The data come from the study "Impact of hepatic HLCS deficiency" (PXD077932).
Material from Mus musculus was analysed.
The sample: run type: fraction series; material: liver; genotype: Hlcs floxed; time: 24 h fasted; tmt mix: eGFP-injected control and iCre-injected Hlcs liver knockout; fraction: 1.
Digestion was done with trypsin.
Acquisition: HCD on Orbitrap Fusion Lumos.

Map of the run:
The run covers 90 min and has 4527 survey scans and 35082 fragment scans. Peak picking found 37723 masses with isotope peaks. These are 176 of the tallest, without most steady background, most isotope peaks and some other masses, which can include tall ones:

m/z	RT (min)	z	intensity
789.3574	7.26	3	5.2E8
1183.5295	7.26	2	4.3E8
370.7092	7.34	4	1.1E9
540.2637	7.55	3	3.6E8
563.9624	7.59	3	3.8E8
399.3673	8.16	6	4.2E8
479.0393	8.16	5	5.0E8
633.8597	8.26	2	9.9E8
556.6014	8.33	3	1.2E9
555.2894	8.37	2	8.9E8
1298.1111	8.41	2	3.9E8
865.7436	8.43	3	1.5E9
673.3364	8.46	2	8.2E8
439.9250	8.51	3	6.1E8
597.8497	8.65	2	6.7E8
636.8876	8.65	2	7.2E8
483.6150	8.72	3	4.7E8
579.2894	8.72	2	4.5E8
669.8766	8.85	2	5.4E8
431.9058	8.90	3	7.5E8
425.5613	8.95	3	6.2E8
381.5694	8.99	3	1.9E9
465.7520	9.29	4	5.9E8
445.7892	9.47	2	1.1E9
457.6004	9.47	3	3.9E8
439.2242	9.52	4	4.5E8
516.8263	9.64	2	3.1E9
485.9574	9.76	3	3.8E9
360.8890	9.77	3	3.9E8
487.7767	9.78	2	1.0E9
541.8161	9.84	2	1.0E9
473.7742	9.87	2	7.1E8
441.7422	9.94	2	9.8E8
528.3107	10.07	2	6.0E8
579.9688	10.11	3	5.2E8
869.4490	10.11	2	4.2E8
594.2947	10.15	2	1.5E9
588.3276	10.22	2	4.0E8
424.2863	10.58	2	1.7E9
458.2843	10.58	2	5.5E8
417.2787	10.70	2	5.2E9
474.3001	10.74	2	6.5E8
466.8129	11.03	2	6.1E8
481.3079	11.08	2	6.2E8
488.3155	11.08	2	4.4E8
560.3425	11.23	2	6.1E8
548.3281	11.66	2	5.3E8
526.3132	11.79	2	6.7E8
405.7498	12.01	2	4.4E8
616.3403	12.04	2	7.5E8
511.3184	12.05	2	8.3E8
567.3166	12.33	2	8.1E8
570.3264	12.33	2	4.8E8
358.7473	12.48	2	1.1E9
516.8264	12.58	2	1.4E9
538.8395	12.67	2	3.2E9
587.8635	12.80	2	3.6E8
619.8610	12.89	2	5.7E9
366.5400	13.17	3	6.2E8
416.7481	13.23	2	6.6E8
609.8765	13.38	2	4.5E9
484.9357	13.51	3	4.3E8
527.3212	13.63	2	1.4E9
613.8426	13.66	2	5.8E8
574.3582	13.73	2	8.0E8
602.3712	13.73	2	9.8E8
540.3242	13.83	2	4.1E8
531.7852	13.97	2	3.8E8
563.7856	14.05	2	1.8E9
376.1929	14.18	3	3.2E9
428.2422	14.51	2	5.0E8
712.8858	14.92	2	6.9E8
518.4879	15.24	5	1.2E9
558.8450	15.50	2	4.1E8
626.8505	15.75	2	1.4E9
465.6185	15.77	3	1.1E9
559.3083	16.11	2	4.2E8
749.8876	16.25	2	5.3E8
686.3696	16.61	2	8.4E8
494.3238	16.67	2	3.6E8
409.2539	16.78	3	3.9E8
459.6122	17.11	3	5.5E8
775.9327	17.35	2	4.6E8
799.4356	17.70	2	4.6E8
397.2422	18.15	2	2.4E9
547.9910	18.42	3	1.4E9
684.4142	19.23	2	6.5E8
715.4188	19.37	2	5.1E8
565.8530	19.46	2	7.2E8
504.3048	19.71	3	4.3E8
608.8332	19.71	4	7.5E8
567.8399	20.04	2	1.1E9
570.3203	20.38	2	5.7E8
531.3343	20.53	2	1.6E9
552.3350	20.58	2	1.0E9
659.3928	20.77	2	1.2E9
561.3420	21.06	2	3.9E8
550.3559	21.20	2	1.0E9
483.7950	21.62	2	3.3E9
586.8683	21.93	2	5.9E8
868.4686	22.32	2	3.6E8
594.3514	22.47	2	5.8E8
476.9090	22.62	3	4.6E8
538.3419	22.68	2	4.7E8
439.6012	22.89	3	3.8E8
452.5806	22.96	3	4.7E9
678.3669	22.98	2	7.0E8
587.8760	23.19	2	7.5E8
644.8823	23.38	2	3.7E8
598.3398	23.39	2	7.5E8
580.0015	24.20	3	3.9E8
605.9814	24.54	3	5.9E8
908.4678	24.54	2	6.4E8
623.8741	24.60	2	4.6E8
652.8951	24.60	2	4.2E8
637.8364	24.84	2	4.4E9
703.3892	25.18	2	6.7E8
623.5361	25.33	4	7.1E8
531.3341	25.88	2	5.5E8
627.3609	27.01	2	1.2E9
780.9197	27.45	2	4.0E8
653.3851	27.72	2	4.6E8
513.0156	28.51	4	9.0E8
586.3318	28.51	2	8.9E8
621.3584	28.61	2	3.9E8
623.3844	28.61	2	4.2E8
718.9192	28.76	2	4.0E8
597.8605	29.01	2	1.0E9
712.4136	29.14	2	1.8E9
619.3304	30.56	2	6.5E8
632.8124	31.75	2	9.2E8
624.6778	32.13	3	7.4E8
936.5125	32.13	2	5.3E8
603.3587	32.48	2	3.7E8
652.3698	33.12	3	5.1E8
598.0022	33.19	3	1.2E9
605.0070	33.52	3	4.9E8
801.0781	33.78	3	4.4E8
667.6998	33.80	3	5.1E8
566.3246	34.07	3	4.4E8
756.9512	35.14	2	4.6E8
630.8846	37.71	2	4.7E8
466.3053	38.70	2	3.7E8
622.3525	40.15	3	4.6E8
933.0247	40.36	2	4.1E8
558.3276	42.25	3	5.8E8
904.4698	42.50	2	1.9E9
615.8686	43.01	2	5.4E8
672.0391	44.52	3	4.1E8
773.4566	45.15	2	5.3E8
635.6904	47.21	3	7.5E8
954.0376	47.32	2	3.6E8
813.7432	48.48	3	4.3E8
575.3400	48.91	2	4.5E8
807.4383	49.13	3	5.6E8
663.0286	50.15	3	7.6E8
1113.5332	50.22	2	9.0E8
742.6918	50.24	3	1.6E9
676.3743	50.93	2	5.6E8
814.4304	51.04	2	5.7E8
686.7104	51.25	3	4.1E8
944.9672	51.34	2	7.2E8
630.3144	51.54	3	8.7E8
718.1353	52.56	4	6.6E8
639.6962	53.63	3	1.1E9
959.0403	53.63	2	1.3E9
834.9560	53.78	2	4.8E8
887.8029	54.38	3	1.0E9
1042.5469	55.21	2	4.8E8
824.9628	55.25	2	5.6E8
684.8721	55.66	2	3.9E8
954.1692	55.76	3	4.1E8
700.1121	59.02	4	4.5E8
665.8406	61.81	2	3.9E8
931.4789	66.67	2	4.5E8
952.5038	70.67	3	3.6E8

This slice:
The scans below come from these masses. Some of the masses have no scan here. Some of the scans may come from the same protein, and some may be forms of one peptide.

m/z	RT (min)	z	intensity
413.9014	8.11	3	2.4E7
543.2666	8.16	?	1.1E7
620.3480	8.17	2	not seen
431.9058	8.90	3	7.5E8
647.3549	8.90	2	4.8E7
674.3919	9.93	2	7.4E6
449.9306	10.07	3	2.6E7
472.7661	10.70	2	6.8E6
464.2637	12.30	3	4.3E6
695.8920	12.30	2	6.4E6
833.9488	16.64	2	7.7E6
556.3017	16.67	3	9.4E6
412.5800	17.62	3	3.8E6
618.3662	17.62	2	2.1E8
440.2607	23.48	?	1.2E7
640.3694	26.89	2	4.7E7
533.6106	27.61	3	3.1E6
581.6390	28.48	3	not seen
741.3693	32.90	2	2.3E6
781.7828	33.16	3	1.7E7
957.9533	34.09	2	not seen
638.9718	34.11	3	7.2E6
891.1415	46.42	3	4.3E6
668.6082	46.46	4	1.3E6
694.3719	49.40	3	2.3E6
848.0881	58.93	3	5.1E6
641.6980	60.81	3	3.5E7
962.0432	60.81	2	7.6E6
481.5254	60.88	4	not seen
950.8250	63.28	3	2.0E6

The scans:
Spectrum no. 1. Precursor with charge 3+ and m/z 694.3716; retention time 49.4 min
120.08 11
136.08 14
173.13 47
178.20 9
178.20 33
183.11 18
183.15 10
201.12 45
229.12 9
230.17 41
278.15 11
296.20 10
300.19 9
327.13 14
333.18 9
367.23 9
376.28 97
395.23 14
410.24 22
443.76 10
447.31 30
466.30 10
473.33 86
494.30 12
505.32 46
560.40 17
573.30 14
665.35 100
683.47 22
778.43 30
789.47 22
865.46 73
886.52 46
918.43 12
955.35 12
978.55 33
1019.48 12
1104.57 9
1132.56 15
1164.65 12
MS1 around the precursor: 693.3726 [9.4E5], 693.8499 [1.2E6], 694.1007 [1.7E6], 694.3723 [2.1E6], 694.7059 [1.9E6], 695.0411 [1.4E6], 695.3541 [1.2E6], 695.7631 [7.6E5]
Possible sequences:
1. SLVEASSSGVSVLSLC(cam)EK(tmt) - near certain, 99%
From: Proliferation-associated protein 2G4 (Pa2g4, P50580)
What each peak is:
* 665.35 = y3
* 376.28 = y1
* 865.46 = y5
* 173.13 = a2
* 505.32 = y2
* 201.12 = b2
* 230.17 = whole tag
* 978.55 = y6
* 778.43 = y4
* 183.11 = b2-H2O
* 1164.65 = y8
* 333.18 = y3^2+
* 300.19 = b3
* 229.12 = internal VE

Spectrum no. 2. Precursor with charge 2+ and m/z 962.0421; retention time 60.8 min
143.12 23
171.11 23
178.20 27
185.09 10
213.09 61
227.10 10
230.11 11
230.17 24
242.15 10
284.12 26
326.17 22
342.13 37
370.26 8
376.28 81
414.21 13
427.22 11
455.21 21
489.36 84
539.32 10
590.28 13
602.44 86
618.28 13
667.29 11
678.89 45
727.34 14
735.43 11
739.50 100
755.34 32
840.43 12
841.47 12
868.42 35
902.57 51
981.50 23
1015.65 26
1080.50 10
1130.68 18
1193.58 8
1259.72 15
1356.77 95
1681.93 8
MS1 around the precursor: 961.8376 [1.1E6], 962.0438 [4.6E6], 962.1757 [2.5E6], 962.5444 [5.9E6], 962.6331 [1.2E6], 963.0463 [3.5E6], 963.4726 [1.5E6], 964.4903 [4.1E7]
Possible sequences:
1. GLAPDLPEDLYHLIK(tmt) - near certain, 99%
From: Small ribosomal subunit protein uS15 (Rps13, P62301)
What each peak is:
* 739.50 = y4
* 1356.77 = y9
* 602.44 = y3
* 489.36 = y2
* 376.28 = y1
* 213.09 = internal PD
* 902.57 = y5
* 678.89 = y9^2+
* 342.13 = internal PED
* 755.34 = internal PEDLYH
* 284.12 = internal APD
* 1015.65 = y6
* 230.17 = whole tag
* 171.11 = b2
* 143.12 = a2
* 326.17 = internal PDL
* 455.21 = internal DLPE
* 1130.68 = y7
* 1259.72 = y8
* 618.28 = internal PEDLY
* 414.21 = internal LYH
* 841.47 = y12^2+
* 667.29 = internal PDLPED
* 735.43 = y10^2+
* 227.10 = internal PE
* 185.09 = internal PD-CO
* 242.15 = b3
* 1681.93 = y12

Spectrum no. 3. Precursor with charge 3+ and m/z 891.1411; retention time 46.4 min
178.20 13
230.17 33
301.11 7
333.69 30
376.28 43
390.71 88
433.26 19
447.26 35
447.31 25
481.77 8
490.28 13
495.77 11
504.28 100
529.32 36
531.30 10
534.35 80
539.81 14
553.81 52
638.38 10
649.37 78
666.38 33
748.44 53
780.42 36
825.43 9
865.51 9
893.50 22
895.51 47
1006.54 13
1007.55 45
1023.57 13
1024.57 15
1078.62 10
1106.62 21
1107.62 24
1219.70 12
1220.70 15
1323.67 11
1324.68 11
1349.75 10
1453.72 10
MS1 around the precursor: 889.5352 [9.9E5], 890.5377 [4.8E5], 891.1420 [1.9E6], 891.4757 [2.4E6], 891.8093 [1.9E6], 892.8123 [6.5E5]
Possible sequences:
1. (tmt)-LGEHNINVLEGNEQFVDSAK(tmt) - near certain, 99%
From: Anionic trypsin-2 (Prss2, P07146)
What each peak is:
* 504.28 = b7^2+
* 390.71 = b5^2+
* 534.35 = y3
* 649.37 = y4
* 748.44 = y5
* 553.81 = b8^2+
* 895.51 = y6
* 1007.55 = b7
* 376.28 = y1
* 780.42 = b5
* 529.32 = b3
* 447.26 = b6^2+
* 230.17 = whole tag
* 666.38 = b4
* 333.69 = b4^2+
* 447.31 = y2
* 1107.62 = b8 13C
* 893.50 = b6
* 1106.62 = b8
* 1024.57 = y7 13C
* 1220.70 = b9 13C
* 1023.57 = y7
* 1006.54 = y7-NH3
* 1219.70 = b9
* 1324.68 = y10 13C
* 1323.67 = y10
* 495.77 = b7-NH3^2+
* 1078.62 = a8
* 638.38 = a4
* 865.51 = a6
* 301.11 = internal EGN

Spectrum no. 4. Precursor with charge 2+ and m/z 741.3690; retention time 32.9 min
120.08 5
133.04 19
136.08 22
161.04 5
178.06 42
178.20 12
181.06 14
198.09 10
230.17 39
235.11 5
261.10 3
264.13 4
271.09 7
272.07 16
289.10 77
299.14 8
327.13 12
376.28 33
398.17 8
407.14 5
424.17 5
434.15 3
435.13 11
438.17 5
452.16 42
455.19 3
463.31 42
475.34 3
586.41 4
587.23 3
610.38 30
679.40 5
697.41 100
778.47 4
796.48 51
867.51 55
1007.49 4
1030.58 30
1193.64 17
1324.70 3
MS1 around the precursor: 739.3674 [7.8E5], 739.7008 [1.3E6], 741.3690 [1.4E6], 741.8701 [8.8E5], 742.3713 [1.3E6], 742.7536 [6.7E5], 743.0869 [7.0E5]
Possible sequences:
1. C(cam)QYYAVSFSK(tmt) - near certain, 99%
From: Dipeptidyl peptidase 4 (Dpp4, P28843)
What each peak is:
* 697.41 = y4
* 289.10 = b2
* 867.51 = y6
* 796.48 = y5
* 452.16 = b3
* 463.31 = y2
* 230.17 = whole tag
* 376.28 = y1
* 610.38 = y3
* 1030.58 = y7
* 136.08 = immonium Y
* 133.04 = a1
* 1193.64 = y8
* 272.07 = b2-NH3
* 327.13 = internal YY
* 435.13 = b3-NH3
* 299.14 = internal YY-CO
* 398.17 = internal YYA
* 271.09 = b2-H2O
* 424.17 = a3
* 679.40 = y4-H2O
* 235.11 = internal YA
* 120.08 = immonium F
* 778.47 = y5-H2O
* 434.15 = b3-H2O
* 455.19 = internal QYY
* 261.10 = a2

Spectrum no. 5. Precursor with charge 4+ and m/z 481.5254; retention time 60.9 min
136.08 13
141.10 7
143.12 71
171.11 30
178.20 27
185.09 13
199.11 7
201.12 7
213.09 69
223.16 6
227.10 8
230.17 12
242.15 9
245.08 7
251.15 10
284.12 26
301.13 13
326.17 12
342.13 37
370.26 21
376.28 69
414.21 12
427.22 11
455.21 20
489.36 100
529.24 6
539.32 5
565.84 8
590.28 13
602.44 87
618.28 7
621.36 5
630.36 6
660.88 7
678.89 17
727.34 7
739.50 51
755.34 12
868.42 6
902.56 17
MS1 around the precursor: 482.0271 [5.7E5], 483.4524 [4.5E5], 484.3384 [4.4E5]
The same neutral mass as scan 2, at another charge and at about the same time. The peaks in common include that scan's b2, b3, y1, y2, y3, y4, y5 and y9^2+.
Possible sequences:
1. GLAPDLPEDLYHLIK(tmt) - near certain, 99%
From: Small ribosomal subunit protein uS15 (Rps13, P62301)
What each peak is:
* 489.36 = y2
* 602.44 = y3
* 143.12 = a2
* 376.28 = y1
* 213.09 = internal PD
* 739.50 = y4
* 342.13 = internal PED
* 171.11 = b2
* 284.12 = internal APD
* 370.26 = y4^2+
* 455.21 = internal DLPE
* 902.56 = y5
* 678.89 = y9^2+
* 301.13 = internal YH
* 185.09 = internal PD-CO
* 136.08 = immonium Y
* 230.17 = whole tag
* 755.34 = internal PEDLYH
* 414.21 = internal LYH
* 326.17 = internal PDL
* 251.15 = internal HL
* 242.15 = b3
* 227.10 = internal PE
* 565.84 = y7^2+
* 618.28 = internal PEDLY
* 199.11 = internal PE-CO
* 245.08 = internal ED
* 223.16 = internal HL-CO
* 630.36 = y8^2+
* 529.24 = internal DLYH
* 621.36 = y8-H2O^2+

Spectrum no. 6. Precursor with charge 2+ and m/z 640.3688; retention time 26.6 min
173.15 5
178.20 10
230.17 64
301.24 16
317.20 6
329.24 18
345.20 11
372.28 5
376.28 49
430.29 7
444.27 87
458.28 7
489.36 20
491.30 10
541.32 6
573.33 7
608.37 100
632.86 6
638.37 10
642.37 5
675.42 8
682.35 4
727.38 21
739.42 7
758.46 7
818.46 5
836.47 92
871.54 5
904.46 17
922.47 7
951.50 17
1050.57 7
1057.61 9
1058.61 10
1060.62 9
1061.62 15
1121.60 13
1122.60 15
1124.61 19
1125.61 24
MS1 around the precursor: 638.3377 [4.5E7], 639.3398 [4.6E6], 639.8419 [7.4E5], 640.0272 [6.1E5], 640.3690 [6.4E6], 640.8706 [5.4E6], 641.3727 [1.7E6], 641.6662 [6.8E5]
Possible sequences:
1. (tmt)-VDPTFDK(tmt) - near certain, 99%
From: Mitochondrial import inner membrane translocase subunit TIM44 (Timm44, O35857)
What each peak is:
* 836.47 = y5
* 444.27 = b2
* 230.17 = whole tag
* 376.28 = y1
* 329.24 = b1
* 904.46 = b6
* 951.50 = y6
* 301.24 = a1
* 491.30 = y2
* 638.37 = y3
* 739.42 = y4
* 541.32 = b3
* 818.46 = y5-H2O
* 642.37 = b4

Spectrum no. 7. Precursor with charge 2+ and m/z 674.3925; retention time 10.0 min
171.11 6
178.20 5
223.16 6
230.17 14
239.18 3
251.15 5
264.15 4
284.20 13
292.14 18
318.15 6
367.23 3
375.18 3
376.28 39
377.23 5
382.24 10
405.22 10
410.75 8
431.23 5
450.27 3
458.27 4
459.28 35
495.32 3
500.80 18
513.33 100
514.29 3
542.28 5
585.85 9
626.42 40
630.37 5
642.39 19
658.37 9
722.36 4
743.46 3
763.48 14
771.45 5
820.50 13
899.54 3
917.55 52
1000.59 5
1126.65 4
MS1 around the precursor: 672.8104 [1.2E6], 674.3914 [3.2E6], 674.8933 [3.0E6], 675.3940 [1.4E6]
Possible sequences:
1. IGIM(ox)PGHIHK(tmt) - near certain, 99%
From: Succinate--CoA ligase [ADP/GDP-forming] subunit alpha, mitochondrial (Suclg1, Q9WUM5)
What each peak is:
* 513.33 = y2
* 917.55 = y6
* 626.42 = y3
* 376.28 = y1
* 459.28 = y6^2+
* 642.39 = parent-CH4SO^2+
* 292.14 = internal PGH
* 230.17 = whole tag
* 763.48 = y4
* 284.20 = b3
* 820.50 = y5
* 405.22 = internal PGHI
* 658.37 = b7-CH4SO
* 410.75 = y5^2+
* 171.11 = b2
* 223.16 = internal HI-CO
* 318.15 = internal GIM(ox)
* 542.28 = internal PGHIH
* 1000.59 = y7-CH4SO
* 771.45 = b8-CH4SO
* 251.15 = internal HI
* 431.23 = b4
* 722.36 = b7
* 495.32 = y2-H2O
* 367.23 = b4-CH4SO

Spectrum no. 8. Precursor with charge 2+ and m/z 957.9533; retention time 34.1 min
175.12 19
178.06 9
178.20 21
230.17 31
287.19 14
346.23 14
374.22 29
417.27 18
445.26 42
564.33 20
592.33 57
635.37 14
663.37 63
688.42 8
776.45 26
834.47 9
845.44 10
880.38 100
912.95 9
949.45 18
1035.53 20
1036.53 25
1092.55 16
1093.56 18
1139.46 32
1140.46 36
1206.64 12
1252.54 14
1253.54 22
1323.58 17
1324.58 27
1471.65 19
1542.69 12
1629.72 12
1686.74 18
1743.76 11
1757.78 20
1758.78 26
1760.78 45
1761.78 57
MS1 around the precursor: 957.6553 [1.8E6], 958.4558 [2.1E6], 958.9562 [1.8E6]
Possible sequences:
1. (tmt)-GSAFAIGSDGLC(cam)C(cam)QSR - near certain, 99%
From: ATP-dependent RNA helicase DDX1 (Ddx1, Q91VR5)
What each peak is:
* 880.38 = y7
* 663.37 = b5
* 592.33 = b4
* 445.26 = b3
* 1140.46 = y10 13C
* 1139.46 = y10
* 230.17 = whole tag
* 374.22 = b2
* 1324.58 = y12 13C
* 776.45 = b6
* 1036.53 = b9 13C
* 1253.54 = y11 13C
* 1035.53 = b9
* 564.33 = a4
* 175.12 = y1
* 1093.56 = b10 13C
* 417.27 = a3
* 1323.58 = y12
* 1092.55 = b10
* 1252.54 = y11
* 287.19 = b1
* 346.23 = a2
* 635.37 = a5

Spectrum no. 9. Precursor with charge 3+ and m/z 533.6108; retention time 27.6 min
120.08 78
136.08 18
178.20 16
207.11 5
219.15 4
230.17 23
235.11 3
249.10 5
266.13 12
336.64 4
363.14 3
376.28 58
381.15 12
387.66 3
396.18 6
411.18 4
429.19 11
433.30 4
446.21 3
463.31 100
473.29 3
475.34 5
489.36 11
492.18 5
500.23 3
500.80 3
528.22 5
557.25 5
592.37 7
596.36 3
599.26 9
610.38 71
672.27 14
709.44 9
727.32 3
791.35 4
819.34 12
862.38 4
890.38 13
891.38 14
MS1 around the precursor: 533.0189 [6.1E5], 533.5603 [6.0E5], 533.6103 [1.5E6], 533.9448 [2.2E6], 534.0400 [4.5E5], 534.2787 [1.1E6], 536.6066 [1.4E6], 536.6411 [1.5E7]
Possible sequences:
1. YQHQDFAVFSK(tmt) - near certain, 99%
From: Quinone oxidoreductase-like protein 2 (Cryzl2, Q3UNZ8)
What each peak is:
* 463.31 = y2
* 120.08 = immonium F
* 610.38 = y3
* 376.28 = y1
* 230.17 = whole tag
* 136.08 = immonium Y
* 672.27 = b5
* 891.38 = b7 13C
* 890.38 = b7
* 381.15 = internal HQD
* 266.13 = internal QH
* 819.34 = b6
* 429.19 = b3
* 709.44 = y4
* 592.37 = y3-H2O
* 557.25 = b4
* 528.22 = internal HQDF
* 207.11 = internal FS-CO
* 862.38 = a7
* 336.64 = b5^2+
* 791.35 = a6
* 411.18 = b3-H2O
* 235.11 = internal FS

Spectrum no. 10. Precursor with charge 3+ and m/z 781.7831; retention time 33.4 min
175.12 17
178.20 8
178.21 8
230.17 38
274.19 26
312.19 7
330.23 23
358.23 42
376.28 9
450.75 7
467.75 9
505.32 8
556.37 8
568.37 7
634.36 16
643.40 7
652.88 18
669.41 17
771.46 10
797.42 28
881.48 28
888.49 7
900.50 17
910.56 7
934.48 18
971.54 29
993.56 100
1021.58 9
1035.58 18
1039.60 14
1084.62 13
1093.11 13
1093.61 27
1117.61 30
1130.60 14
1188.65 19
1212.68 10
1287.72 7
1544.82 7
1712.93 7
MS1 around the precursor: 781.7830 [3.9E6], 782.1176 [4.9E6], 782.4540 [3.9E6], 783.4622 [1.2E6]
Possible sequences:
1. (tmt)-QPLTIQEVAPRPVGPQEVR - very likely, 90%
From: Quinone oxidoreductase-like protein 2 (Cryzl2, Q3UNZ8)
What each peak is:
* 993.56 = y18^2+
* 358.23 = b1
* 230.17 = whole tag
* 1117.61 = y10-NH3
* 881.48 = y8
* 274.19 = y2
* 330.23 = a1
* 1188.65 = y11-NH3
* 652.88 = y12^2+
* 1035.58 = b17^2+
* 669.41 = b4
* 175.12 = y1
* 1039.60 = b7
* 771.46 = b12-H2O^2+
* 1021.58 = b7-H2O
* 312.19 = internal PLT
* 910.56 = b6
* 568.37 = b3
* 888.49 = y16^2+
* 1287.72 = y12-NH3
* 1544.82 = y14-NH3
Likely also present: (tmt)-VLNSQEALQPVHYEEK(tmt)/3 at m/z 781.43, with y1 376.28, y2 505.32, b3 556.37, y3 634.36, b4 643.40, y4 797.42, b6 900.50, y5 934.48, b7 971.54, b8 1084.62, y7 1130.60, b9 1212.68

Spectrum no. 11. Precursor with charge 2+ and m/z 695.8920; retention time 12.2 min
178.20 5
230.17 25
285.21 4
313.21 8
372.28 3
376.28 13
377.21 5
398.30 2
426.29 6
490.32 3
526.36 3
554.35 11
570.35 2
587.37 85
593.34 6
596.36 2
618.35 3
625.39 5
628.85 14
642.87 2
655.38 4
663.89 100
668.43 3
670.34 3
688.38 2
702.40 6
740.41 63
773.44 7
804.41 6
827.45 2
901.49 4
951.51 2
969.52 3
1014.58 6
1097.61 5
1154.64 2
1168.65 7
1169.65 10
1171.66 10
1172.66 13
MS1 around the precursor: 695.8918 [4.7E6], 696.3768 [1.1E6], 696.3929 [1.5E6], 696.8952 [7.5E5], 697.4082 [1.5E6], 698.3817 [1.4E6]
Possible sequences:
1. (tmt)-M(ox)LQADPNK(tmt) - near certain, 99%
From: RNA-splicing ligase RtcB homolog (Rtcb, Q99LF4)
What each peak is:
* 663.89 = parent-CH4SO^2+
* 587.37 = y3
* 740.41 = b5-CH4SO
* 230.17 = whole tag
* 376.28 = y1
* 554.35 = b3-CH4SO
* 773.44 = y5
* 702.40 = y4
* 804.41 = b5
* 426.29 = b2-CH4SO
* 1014.58 = y7
* 625.39 = b4-CH4SO
* 377.21 = b1
* 901.49 = y6
* 490.32 = y2
* 618.35 = b3
* 951.51 = b7-CH4SO
* 570.35 = y3-NH3

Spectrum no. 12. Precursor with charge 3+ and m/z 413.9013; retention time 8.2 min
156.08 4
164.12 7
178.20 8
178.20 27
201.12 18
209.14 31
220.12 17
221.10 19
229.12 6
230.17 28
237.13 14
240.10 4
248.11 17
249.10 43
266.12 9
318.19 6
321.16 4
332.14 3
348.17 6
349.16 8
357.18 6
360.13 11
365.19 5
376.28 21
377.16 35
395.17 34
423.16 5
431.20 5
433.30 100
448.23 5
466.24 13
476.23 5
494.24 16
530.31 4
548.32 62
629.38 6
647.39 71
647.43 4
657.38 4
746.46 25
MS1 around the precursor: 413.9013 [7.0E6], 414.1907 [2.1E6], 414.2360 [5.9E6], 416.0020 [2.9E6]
Possible sequences:
1. VEQHVVDGK(tmt) - near certain, 99%
From: RNA-splicing ligase RtcB homolog (Rtcb, Q99LF4)
What each peak is:
* 433.30 = y2
* 647.39 = y4
* 548.32 = y3
* 377.16 = internal EQH-H2O
* 395.17 = internal EQH
* 209.14 = internal HV-CO
* 230.17 = whole tag
* 746.46 = y5
* 376.28 = y1
* 201.12 = a2
* 494.24 = b4
* 237.13 = internal HV
* 466.24 = a4
* 266.12 = internal QH
* 229.12 = b2
* 629.38 = y4-H2O
* 357.18 = b3
* 476.23 = b4-H2O
* 365.19 = internal QHV
* 530.31 = y3-H2O

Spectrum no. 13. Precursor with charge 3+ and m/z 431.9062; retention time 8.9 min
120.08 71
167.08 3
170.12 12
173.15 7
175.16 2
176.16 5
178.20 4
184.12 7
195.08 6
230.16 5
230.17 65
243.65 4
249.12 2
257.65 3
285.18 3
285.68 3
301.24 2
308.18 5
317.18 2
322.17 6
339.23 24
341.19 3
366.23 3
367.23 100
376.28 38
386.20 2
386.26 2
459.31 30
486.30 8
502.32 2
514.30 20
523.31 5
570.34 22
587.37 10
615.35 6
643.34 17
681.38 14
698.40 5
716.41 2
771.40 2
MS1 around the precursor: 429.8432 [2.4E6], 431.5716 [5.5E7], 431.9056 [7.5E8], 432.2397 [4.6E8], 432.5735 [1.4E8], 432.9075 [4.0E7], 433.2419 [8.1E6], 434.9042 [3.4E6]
Possible sequences:
1. (tmt)-M(ox)AVSHM(ox)K(tmt) - very likely, 85%
From: Aryl hydrocarbon receptor nuclear translocator 2 (Arnt2, Q61324) (or a close relative)
What each peak is:
* 230.17 = whole tag
* 376.28 = y1
* 459.31 = y2-CH4SO
* 570.34 = b4-CH4SO
* 643.34 = y3-NH3
* 322.17 = y3-NH3^2+
* 523.31 = y2
* 771.40 = b5
* 386.20 = b5^2+

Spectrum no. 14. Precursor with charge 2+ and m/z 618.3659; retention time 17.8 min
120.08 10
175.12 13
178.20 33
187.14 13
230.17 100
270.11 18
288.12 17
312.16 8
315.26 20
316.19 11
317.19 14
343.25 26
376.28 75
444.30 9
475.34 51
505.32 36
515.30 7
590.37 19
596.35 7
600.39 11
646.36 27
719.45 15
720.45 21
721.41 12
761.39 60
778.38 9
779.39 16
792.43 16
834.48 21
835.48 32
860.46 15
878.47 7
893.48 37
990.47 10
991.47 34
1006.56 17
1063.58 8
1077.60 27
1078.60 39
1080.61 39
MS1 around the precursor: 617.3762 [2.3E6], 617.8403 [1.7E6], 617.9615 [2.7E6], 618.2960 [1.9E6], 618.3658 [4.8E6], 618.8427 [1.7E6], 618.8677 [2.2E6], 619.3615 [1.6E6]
Possible sequences:
1. (tmt)-LTSDDVK(tmt) - near certain, 98%
From: Small ribosomal subunit protein uS15 (Rps13, P62301)
What each peak is:
* 230.17 = whole tag
* 376.28 = y1
* 761.39 = b5
* 475.34 = y2
* 893.48 = y6
* 646.36 = b4
* 343.25 = b1
* 315.26 = a1
* 590.37 = y3
* 792.43 = y5
* 860.46 = b6
* 444.30 = b2

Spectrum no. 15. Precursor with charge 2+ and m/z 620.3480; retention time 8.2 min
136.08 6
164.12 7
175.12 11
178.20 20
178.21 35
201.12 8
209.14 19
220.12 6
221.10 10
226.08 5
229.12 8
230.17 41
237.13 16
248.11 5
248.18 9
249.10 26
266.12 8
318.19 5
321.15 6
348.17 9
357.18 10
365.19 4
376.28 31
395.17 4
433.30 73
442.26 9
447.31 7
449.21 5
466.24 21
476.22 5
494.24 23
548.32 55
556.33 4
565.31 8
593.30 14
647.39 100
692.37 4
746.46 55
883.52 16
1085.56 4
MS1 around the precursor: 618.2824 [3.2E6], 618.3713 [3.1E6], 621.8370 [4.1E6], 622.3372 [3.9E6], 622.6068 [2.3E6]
The same neutral mass as scan 12, at another charge and at about the same time. Shared peaks include scan 12's b2, b3, b4, y1, y2, y3, y4 and y5.
Possible sequences:
1. VEQHVVDGK(tmt) - near certain, 99%
From: RNA-splicing ligase RtcB homolog (Rtcb, Q99LF4)
What each peak is:
* 647.39 = y4
* 433.30 = y2
* 548.32 = y3
* 746.46 = y5
* 230.17 = whole tag
* 376.28 = y1
* 494.24 = b4
* 466.24 = a4
* 209.14 = internal HV-CO
* 883.52 = y6
* 237.13 = internal HV
* 593.30 = b5
* 357.18 = b3
* 442.26 = y6^2+
* 266.12 = internal QH
* 229.12 = b2
* 565.31 = a5
* 201.12 = a2
* 476.22 = b4-H2O
* 692.37 = b6
* 365.19 = internal QHV
* 395.17 = internal EQH

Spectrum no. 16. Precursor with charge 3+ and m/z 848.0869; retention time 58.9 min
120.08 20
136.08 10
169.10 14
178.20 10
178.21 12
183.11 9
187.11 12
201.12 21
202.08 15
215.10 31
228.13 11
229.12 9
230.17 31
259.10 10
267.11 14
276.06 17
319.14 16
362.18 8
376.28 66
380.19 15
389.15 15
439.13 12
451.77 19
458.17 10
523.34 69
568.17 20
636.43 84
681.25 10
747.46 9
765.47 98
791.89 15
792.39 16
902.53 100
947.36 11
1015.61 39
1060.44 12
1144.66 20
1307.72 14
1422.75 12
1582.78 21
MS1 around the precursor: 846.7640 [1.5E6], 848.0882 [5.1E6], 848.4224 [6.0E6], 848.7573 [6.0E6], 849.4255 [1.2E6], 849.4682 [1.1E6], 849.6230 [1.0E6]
Possible sequences:
1. VDLNSNGFIC(cam)DYELHELFK(tmt) - near certain, 99%
From: Plastin-3 (Pls3, Q99K51)
What each peak is:
* 902.53 = y5
* 765.47 = y4
* 636.43 = y3
* 523.34 = y2
* 376.28 = y1
* 1015.61 = y6
* 230.17 = whole tag
* 215.10 = b2
* 1582.78 = y10
* 201.12 = internal DL-CO
* 568.17 = internal C(cam)DYE
* 120.08 = immonium F
* 1144.66 = y7
* 451.77 = y5^2+
* 276.06 = internal C(cam)D
* 792.39 = y10^2+ 13C
* 319.14 = internal NGF
* 380.19 = internal ELH
* 791.89 = y10^2+
* 202.08 = internal NS
* 389.15 = internal IC(cam)D
* 1307.72 = y8
* 267.11 = internal HE
* 439.13 = internal C(cam)DY
* 1422.75 = y9
* 187.11 = a2
* 228.13 = internal LN
* 136.08 = immonium Y
* 259.10 = internal SNG
* 747.46 = y4-H2O
* 229.12 = internal DL
* 362.18 = internal ELH-H2O

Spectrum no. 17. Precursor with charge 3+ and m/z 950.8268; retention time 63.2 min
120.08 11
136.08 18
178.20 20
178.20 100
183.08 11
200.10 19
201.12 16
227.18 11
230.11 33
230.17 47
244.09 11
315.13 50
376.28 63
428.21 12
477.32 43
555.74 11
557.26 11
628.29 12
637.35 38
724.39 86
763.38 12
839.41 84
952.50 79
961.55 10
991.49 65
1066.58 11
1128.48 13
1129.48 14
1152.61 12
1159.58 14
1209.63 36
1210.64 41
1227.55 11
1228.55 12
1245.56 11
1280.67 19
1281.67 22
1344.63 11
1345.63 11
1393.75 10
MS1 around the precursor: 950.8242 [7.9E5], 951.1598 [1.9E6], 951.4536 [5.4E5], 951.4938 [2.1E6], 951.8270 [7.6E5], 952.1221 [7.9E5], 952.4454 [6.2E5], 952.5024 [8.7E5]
Possible sequences:
1. AQDIEAGDGTTSVVIIAGSLLDSC(cam)TK(tmt) - near certain, 99%
From: T-complex protein 1 subunit delta (Cct4, P80315)
What each peak is:
* 724.39 = y4
* 839.41 = y5
* 952.50 = y6
* 376.28 = y1
* 315.13 = b3
* 230.17 = whole tag
* 477.32 = y2
* 1210.64 = y9 13C
* 637.35 = y3
* 1209.63 = y9
* 1281.67 = y10 13C
* 1280.67 = y10
* 200.10 = b2
* 201.12 = internal SL
* 1129.48 = b12-H2O 13C
* 1128.48 = b12-H2O
* 428.21 = b4
* 1152.61 = y8
* 1228.55 = b13-H2O 13C
* 628.29 = b6
* 227.18 = internal II
* 557.26 = b5
* 1227.55 = b13-H2O
* 1345.63 = b14 13C
* 183.08 = b2-NH3
* 244.09 = internal QD
* 1344.63 = b14
* 1245.56 = b13
* 1393.75 = y11

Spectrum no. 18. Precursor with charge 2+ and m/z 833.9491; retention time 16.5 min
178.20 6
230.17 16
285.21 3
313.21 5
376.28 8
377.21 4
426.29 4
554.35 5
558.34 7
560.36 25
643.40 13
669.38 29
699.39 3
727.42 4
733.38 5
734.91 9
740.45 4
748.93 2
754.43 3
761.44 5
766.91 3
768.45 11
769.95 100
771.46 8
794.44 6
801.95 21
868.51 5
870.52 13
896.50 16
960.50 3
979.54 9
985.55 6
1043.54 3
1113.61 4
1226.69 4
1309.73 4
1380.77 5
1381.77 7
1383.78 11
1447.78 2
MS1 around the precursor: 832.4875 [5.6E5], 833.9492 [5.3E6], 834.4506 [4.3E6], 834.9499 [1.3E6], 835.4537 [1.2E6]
Possible sequences:
1. (tmt)-M(ox)LQDVQM(ox)PSK(tmt) - very likely, 90%
From: Dipeptidyl peptidase 4 (Dpp4, P28843)
What each peak is:
* 669.38 = b4-CH4SO
* 560.36 = y3
* 801.95 = parent-CH4SO^2+
* 896.50 = b6-CH4SO
* 230.17 = whole tag
* 643.40 = y4-CH4SO
* 870.52 = y6-CH4SO
* 768.45 = b5-CH4SO
* 376.28 = y1
* 771.46 = y5-CH4SO
* 985.55 = y7-CH4SO
* 554.35 = b3-CH4SO
* 733.38 = b4
* 1226.69 = y9-CH4SO
* 426.29 = b2-CH4SO
* 377.21 = b1
* 1113.61 = y8-CH4SO
* 1043.54 = b7-CH4SO
* 960.50 = b6

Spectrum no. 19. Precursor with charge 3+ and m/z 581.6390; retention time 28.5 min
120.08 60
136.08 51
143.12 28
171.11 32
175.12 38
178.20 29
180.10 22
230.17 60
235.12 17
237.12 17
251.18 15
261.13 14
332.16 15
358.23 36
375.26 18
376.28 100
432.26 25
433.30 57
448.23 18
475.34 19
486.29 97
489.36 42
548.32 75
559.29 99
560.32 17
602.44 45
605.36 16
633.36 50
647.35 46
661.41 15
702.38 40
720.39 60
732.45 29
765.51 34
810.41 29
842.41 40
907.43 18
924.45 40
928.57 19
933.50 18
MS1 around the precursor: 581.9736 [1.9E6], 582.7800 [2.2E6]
Possible sequences:
1. (tmt)-GAQFSVNYSQGSLR - near certain, 99%
From: Quinone oxidoreductase-like protein 2 (Cryzl2, Q3UNZ8)
What each peak is:
* 486.29 = b3
* 120.08 = immonium F
* 720.39 = b5
* 230.17 = whole tag
* 136.08 = immonium Y
* 633.36 = b4
* 647.35 = y6
* 702.38 = b5-H2O
* 924.45 = y8
* 175.12 = y1
* 358.23 = b2
* 810.41 = y7
* 432.26 = y4
* 907.43 = y8-NH3
* 933.50 = b7
* 560.32 = y5
* 605.36 = a4

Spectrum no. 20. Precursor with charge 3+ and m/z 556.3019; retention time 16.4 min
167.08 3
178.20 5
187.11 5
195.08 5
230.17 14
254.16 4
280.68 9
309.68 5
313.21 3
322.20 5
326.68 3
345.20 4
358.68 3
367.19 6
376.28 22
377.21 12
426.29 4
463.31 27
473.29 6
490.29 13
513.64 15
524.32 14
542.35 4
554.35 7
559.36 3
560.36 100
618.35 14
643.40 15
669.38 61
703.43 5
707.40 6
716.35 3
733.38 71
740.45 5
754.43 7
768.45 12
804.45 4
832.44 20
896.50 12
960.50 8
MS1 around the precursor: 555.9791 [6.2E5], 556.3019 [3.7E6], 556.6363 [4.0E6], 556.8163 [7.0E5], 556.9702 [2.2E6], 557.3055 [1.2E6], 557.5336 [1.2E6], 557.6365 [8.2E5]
Same neutral mass as scan 18, at another charge and at about the same time. The peaks in common include that scan's b1, b4, b6, y1 and y3.
Possible sequences:
1. (tmt)-M(ox)LQDVQM(ox)PSK(tmt) - near certain, 99%
From: Dipeptidyl peptidase 4 (Dpp4, P28843)
What each peak is:
* 560.36 = y3
* 733.38 = b4
* 669.38 = b4-CH4SO
* 463.31 = y2
* 376.28 = y1
* 832.44 = b5
* 643.40 = y4-CH4SO
* 230.17 = whole tag
* 618.35 = b3
* 490.29 = b2
* 896.50 = b6-CH4SO
* 377.21 = b1
* 768.45 = b5-CH4SO
* 280.68 = y3^2+
* 960.50 = b6
* 554.35 = b3-CH4SO
* 707.40 = y4
* 426.29 = b2-CH4SO
* 345.20 = y4-H2O^2+
* 542.35 = y3-H2O
* 804.45 = a5
* 716.35 = b4-NH3

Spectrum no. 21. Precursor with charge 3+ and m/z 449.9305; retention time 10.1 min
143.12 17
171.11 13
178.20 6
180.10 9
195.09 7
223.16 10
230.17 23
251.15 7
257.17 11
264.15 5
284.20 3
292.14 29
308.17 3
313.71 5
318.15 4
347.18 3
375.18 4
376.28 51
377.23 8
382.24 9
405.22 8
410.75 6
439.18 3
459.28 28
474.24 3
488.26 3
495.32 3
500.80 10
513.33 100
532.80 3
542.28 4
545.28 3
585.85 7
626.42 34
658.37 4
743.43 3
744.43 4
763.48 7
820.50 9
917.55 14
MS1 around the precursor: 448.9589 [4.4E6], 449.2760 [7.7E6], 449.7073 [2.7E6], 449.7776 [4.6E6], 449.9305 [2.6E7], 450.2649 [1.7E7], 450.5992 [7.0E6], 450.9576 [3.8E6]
Same neutral mass as scan 7, at another charge and at about the same time. Recurring here: scan 7's y1, y2, y3, y4, y5, y5^2+, y6 and y6^2+.
Possible sequences:
1. IGIM(ox)PGHIHK(tmt) - near certain, 99%
From: Succinate--CoA ligase [ADP/GDP-forming] subunit alpha, mitochondrial (Suclg1, Q9WUM5)
What each peak is:
* 513.33 = y2
* 376.28 = y1
* 626.42 = y3
* 292.14 = internal PGH
* 459.28 = y6^2+
* 230.17 = whole tag
* 143.12 = a2
* 917.55 = y6
* 171.11 = b2
* 257.17 = y2^2+
* 500.80 = y7-CH4SO^2+
* 223.16 = internal HI-CO
* 382.24 = y4^2+
* 820.50 = y5
* 405.22 = internal PGHI
* 251.15 = internal HI
* 195.09 = internal GH
* 763.48 = y4
* 410.75 = y5^2+
* 313.71 = y3^2+
* 658.37 = b7-CH4SO
* 318.15 = internal GIM(ox)
* 542.28 = internal PGHIH
* 308.17 = internal GHI
* 532.80 = y7^2+
* 284.20 = b3
* 495.32 = y2-H2O
* 439.18 = internal M(ox)PGH

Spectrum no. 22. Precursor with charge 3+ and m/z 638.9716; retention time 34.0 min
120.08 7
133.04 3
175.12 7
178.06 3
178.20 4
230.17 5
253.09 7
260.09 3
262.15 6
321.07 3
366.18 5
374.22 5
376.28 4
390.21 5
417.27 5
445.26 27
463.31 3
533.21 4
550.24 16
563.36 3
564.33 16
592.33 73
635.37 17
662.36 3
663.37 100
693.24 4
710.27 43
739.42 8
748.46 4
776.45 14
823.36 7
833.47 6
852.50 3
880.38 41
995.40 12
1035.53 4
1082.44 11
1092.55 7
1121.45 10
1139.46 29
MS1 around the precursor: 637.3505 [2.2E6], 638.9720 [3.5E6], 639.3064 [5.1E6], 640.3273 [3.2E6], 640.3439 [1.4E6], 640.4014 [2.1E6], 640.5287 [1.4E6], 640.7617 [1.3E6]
Same neutral mass as scan 8, in a different charge state and at about the same time. Shared peaks include that scan's b4, b5, b6, b9, b10, y1, y7 and y10.
Possible sequences:
1. (tmt)-GSAFAIGSDGLC(cam)C(cam)QSR - near certain, 99%
From: ATP-dependent RNA helicase DDX1 (Ddx1, Q91VR5)
What each peak is:
* 663.37 = b5
* 592.33 = b4
* 710.27 = y5
* 880.38 = y7
* 1139.46 = y10
* 445.26 = b3
* 635.37 = a5
* 550.24 = y4
* 564.33 = a4
* 776.45 = b6
* 995.40 = y8
* 1082.44 = y9
* 1121.45 = y10-H2O
* 120.08 = immonium F
* 823.36 = y6
* 175.12 = y1
* 1092.55 = b10
* 262.15 = y2
* 833.47 = b7
* 417.27 = a3
* 230.17 = whole tag
* 390.21 = y3
* 374.22 = b2
* 693.24 = y5-NH3
* 1035.53 = b9
* 748.46 = a6
* 533.21 = y4-NH3
* 133.04 = immonium C(cam)
* 321.07 = internal C(cam)C(cam)
* 260.09 = internal GSD

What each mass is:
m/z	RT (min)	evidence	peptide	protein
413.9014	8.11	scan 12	VEQHVVDGK(tmt)	Rtcb
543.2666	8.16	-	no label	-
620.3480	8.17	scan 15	VEQHVVDGK(tmt)	Rtcb
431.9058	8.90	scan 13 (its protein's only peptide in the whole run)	(tmt)-M(ox)AVSHM(ox)K(tmt)	Arnt2 (or a close relative) (rests on one peptide)
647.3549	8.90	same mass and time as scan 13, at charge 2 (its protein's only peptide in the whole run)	(tmt)-M(ox)AVSHM(ox)K(tmt)	Arnt2 (or a close relative) (rests on one peptide)
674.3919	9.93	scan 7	IGIM(ox)PGHIHK(tmt)	Suclg1
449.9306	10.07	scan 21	IGIM(ox)PGHIHK(tmt)	Suclg1
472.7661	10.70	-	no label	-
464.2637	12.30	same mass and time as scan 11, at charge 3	(tmt)-M(ox)LQADPNK(tmt)	Rtcb
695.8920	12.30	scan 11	(tmt)-M(ox)LQADPNK(tmt)	Rtcb
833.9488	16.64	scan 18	(tmt)-M(ox)LQDVQM(ox)PSK(tmt)	Dpp4
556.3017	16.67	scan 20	(tmt)-M(ox)LQDVQM(ox)PSK(tmt)	Dpp4
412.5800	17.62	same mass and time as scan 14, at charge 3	(tmt)-LTSDDVK(tmt)	Rps13
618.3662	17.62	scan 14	(tmt)-LTSDDVK(tmt)	Rps13
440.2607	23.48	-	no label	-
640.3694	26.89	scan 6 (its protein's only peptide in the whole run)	(tmt)-VDPTFDK(tmt)	Timm44 (rests on one peptide)
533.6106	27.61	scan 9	YQHQDFAVFSK(tmt)	Cryzl2
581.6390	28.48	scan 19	(tmt)-GAQFSVNYSQGSLR	Cryzl2
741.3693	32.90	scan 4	C(cam)QYYAVSFSK(tmt)	Dpp4
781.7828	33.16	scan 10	(tmt)-QPLTIQEVAPRPVGPQEVR	Cryzl2
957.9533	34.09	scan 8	(tmt)-GSAFAIGSDGLC(cam)C(cam)QSR	Ddx1
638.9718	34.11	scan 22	(tmt)-GSAFAIGSDGLC(cam)C(cam)QSR	Ddx1
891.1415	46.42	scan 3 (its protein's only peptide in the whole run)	(tmt)-LGEHNINVLEGNEQFVDSAK(tmt)	Prss2 (rests on one peptide)
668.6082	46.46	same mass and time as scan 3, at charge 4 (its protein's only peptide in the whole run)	(tmt)-LGEHNINVLEGNEQFVDSAK(tmt)	Prss2 (rests on one peptide)
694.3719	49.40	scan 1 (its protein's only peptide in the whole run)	SLVEASSSGVSVLSLC(cam)EK(tmt)	Pa2g4 (rests on one peptide)
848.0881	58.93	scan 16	VDLNSNGFIC(cam)DYELHELFK(tmt)	Pls3
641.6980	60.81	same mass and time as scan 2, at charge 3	GLAPDLPEDLYHLIK(tmt)	Rps13
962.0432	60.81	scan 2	GLAPDLPEDLYHLIK(tmt)	Rps13
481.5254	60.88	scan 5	GLAPDLPEDLYHLIK(tmt)	Rps13
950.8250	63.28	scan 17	AQDIEAGDGTTSVVIIAGSLLDSC(cam)TK(tmt)	Cct4

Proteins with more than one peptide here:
- Scans 2, 5 and 14: 2 peptides of Small ribosomal subunit protein uS15 (Rps13, P62301). These scans cover residues 28-34 and 79-93 of its 151 residues.
- Scans 4, 18 and 20: 2 peptides of Dipeptidyl peptidase 4 (Dpp4, P28843). These scans cover residues 448-457 and 497-506 of its 760 residues.
- Scans 9, 10 and 19: 3 peptides of Quinone oxidoreductase-like protein 2 (Cryzl2, Q3UNZ8). These scans cover residues 37-55, 209-222 and 292-302 of its 350 residues.
- Scans 11, 12 and 15: 2 peptides of RNA-splicing ligase RtcB homolog (Rtcb, Q99LF4). These scans cover residues 199-206 and 358-366 of its 505 residues.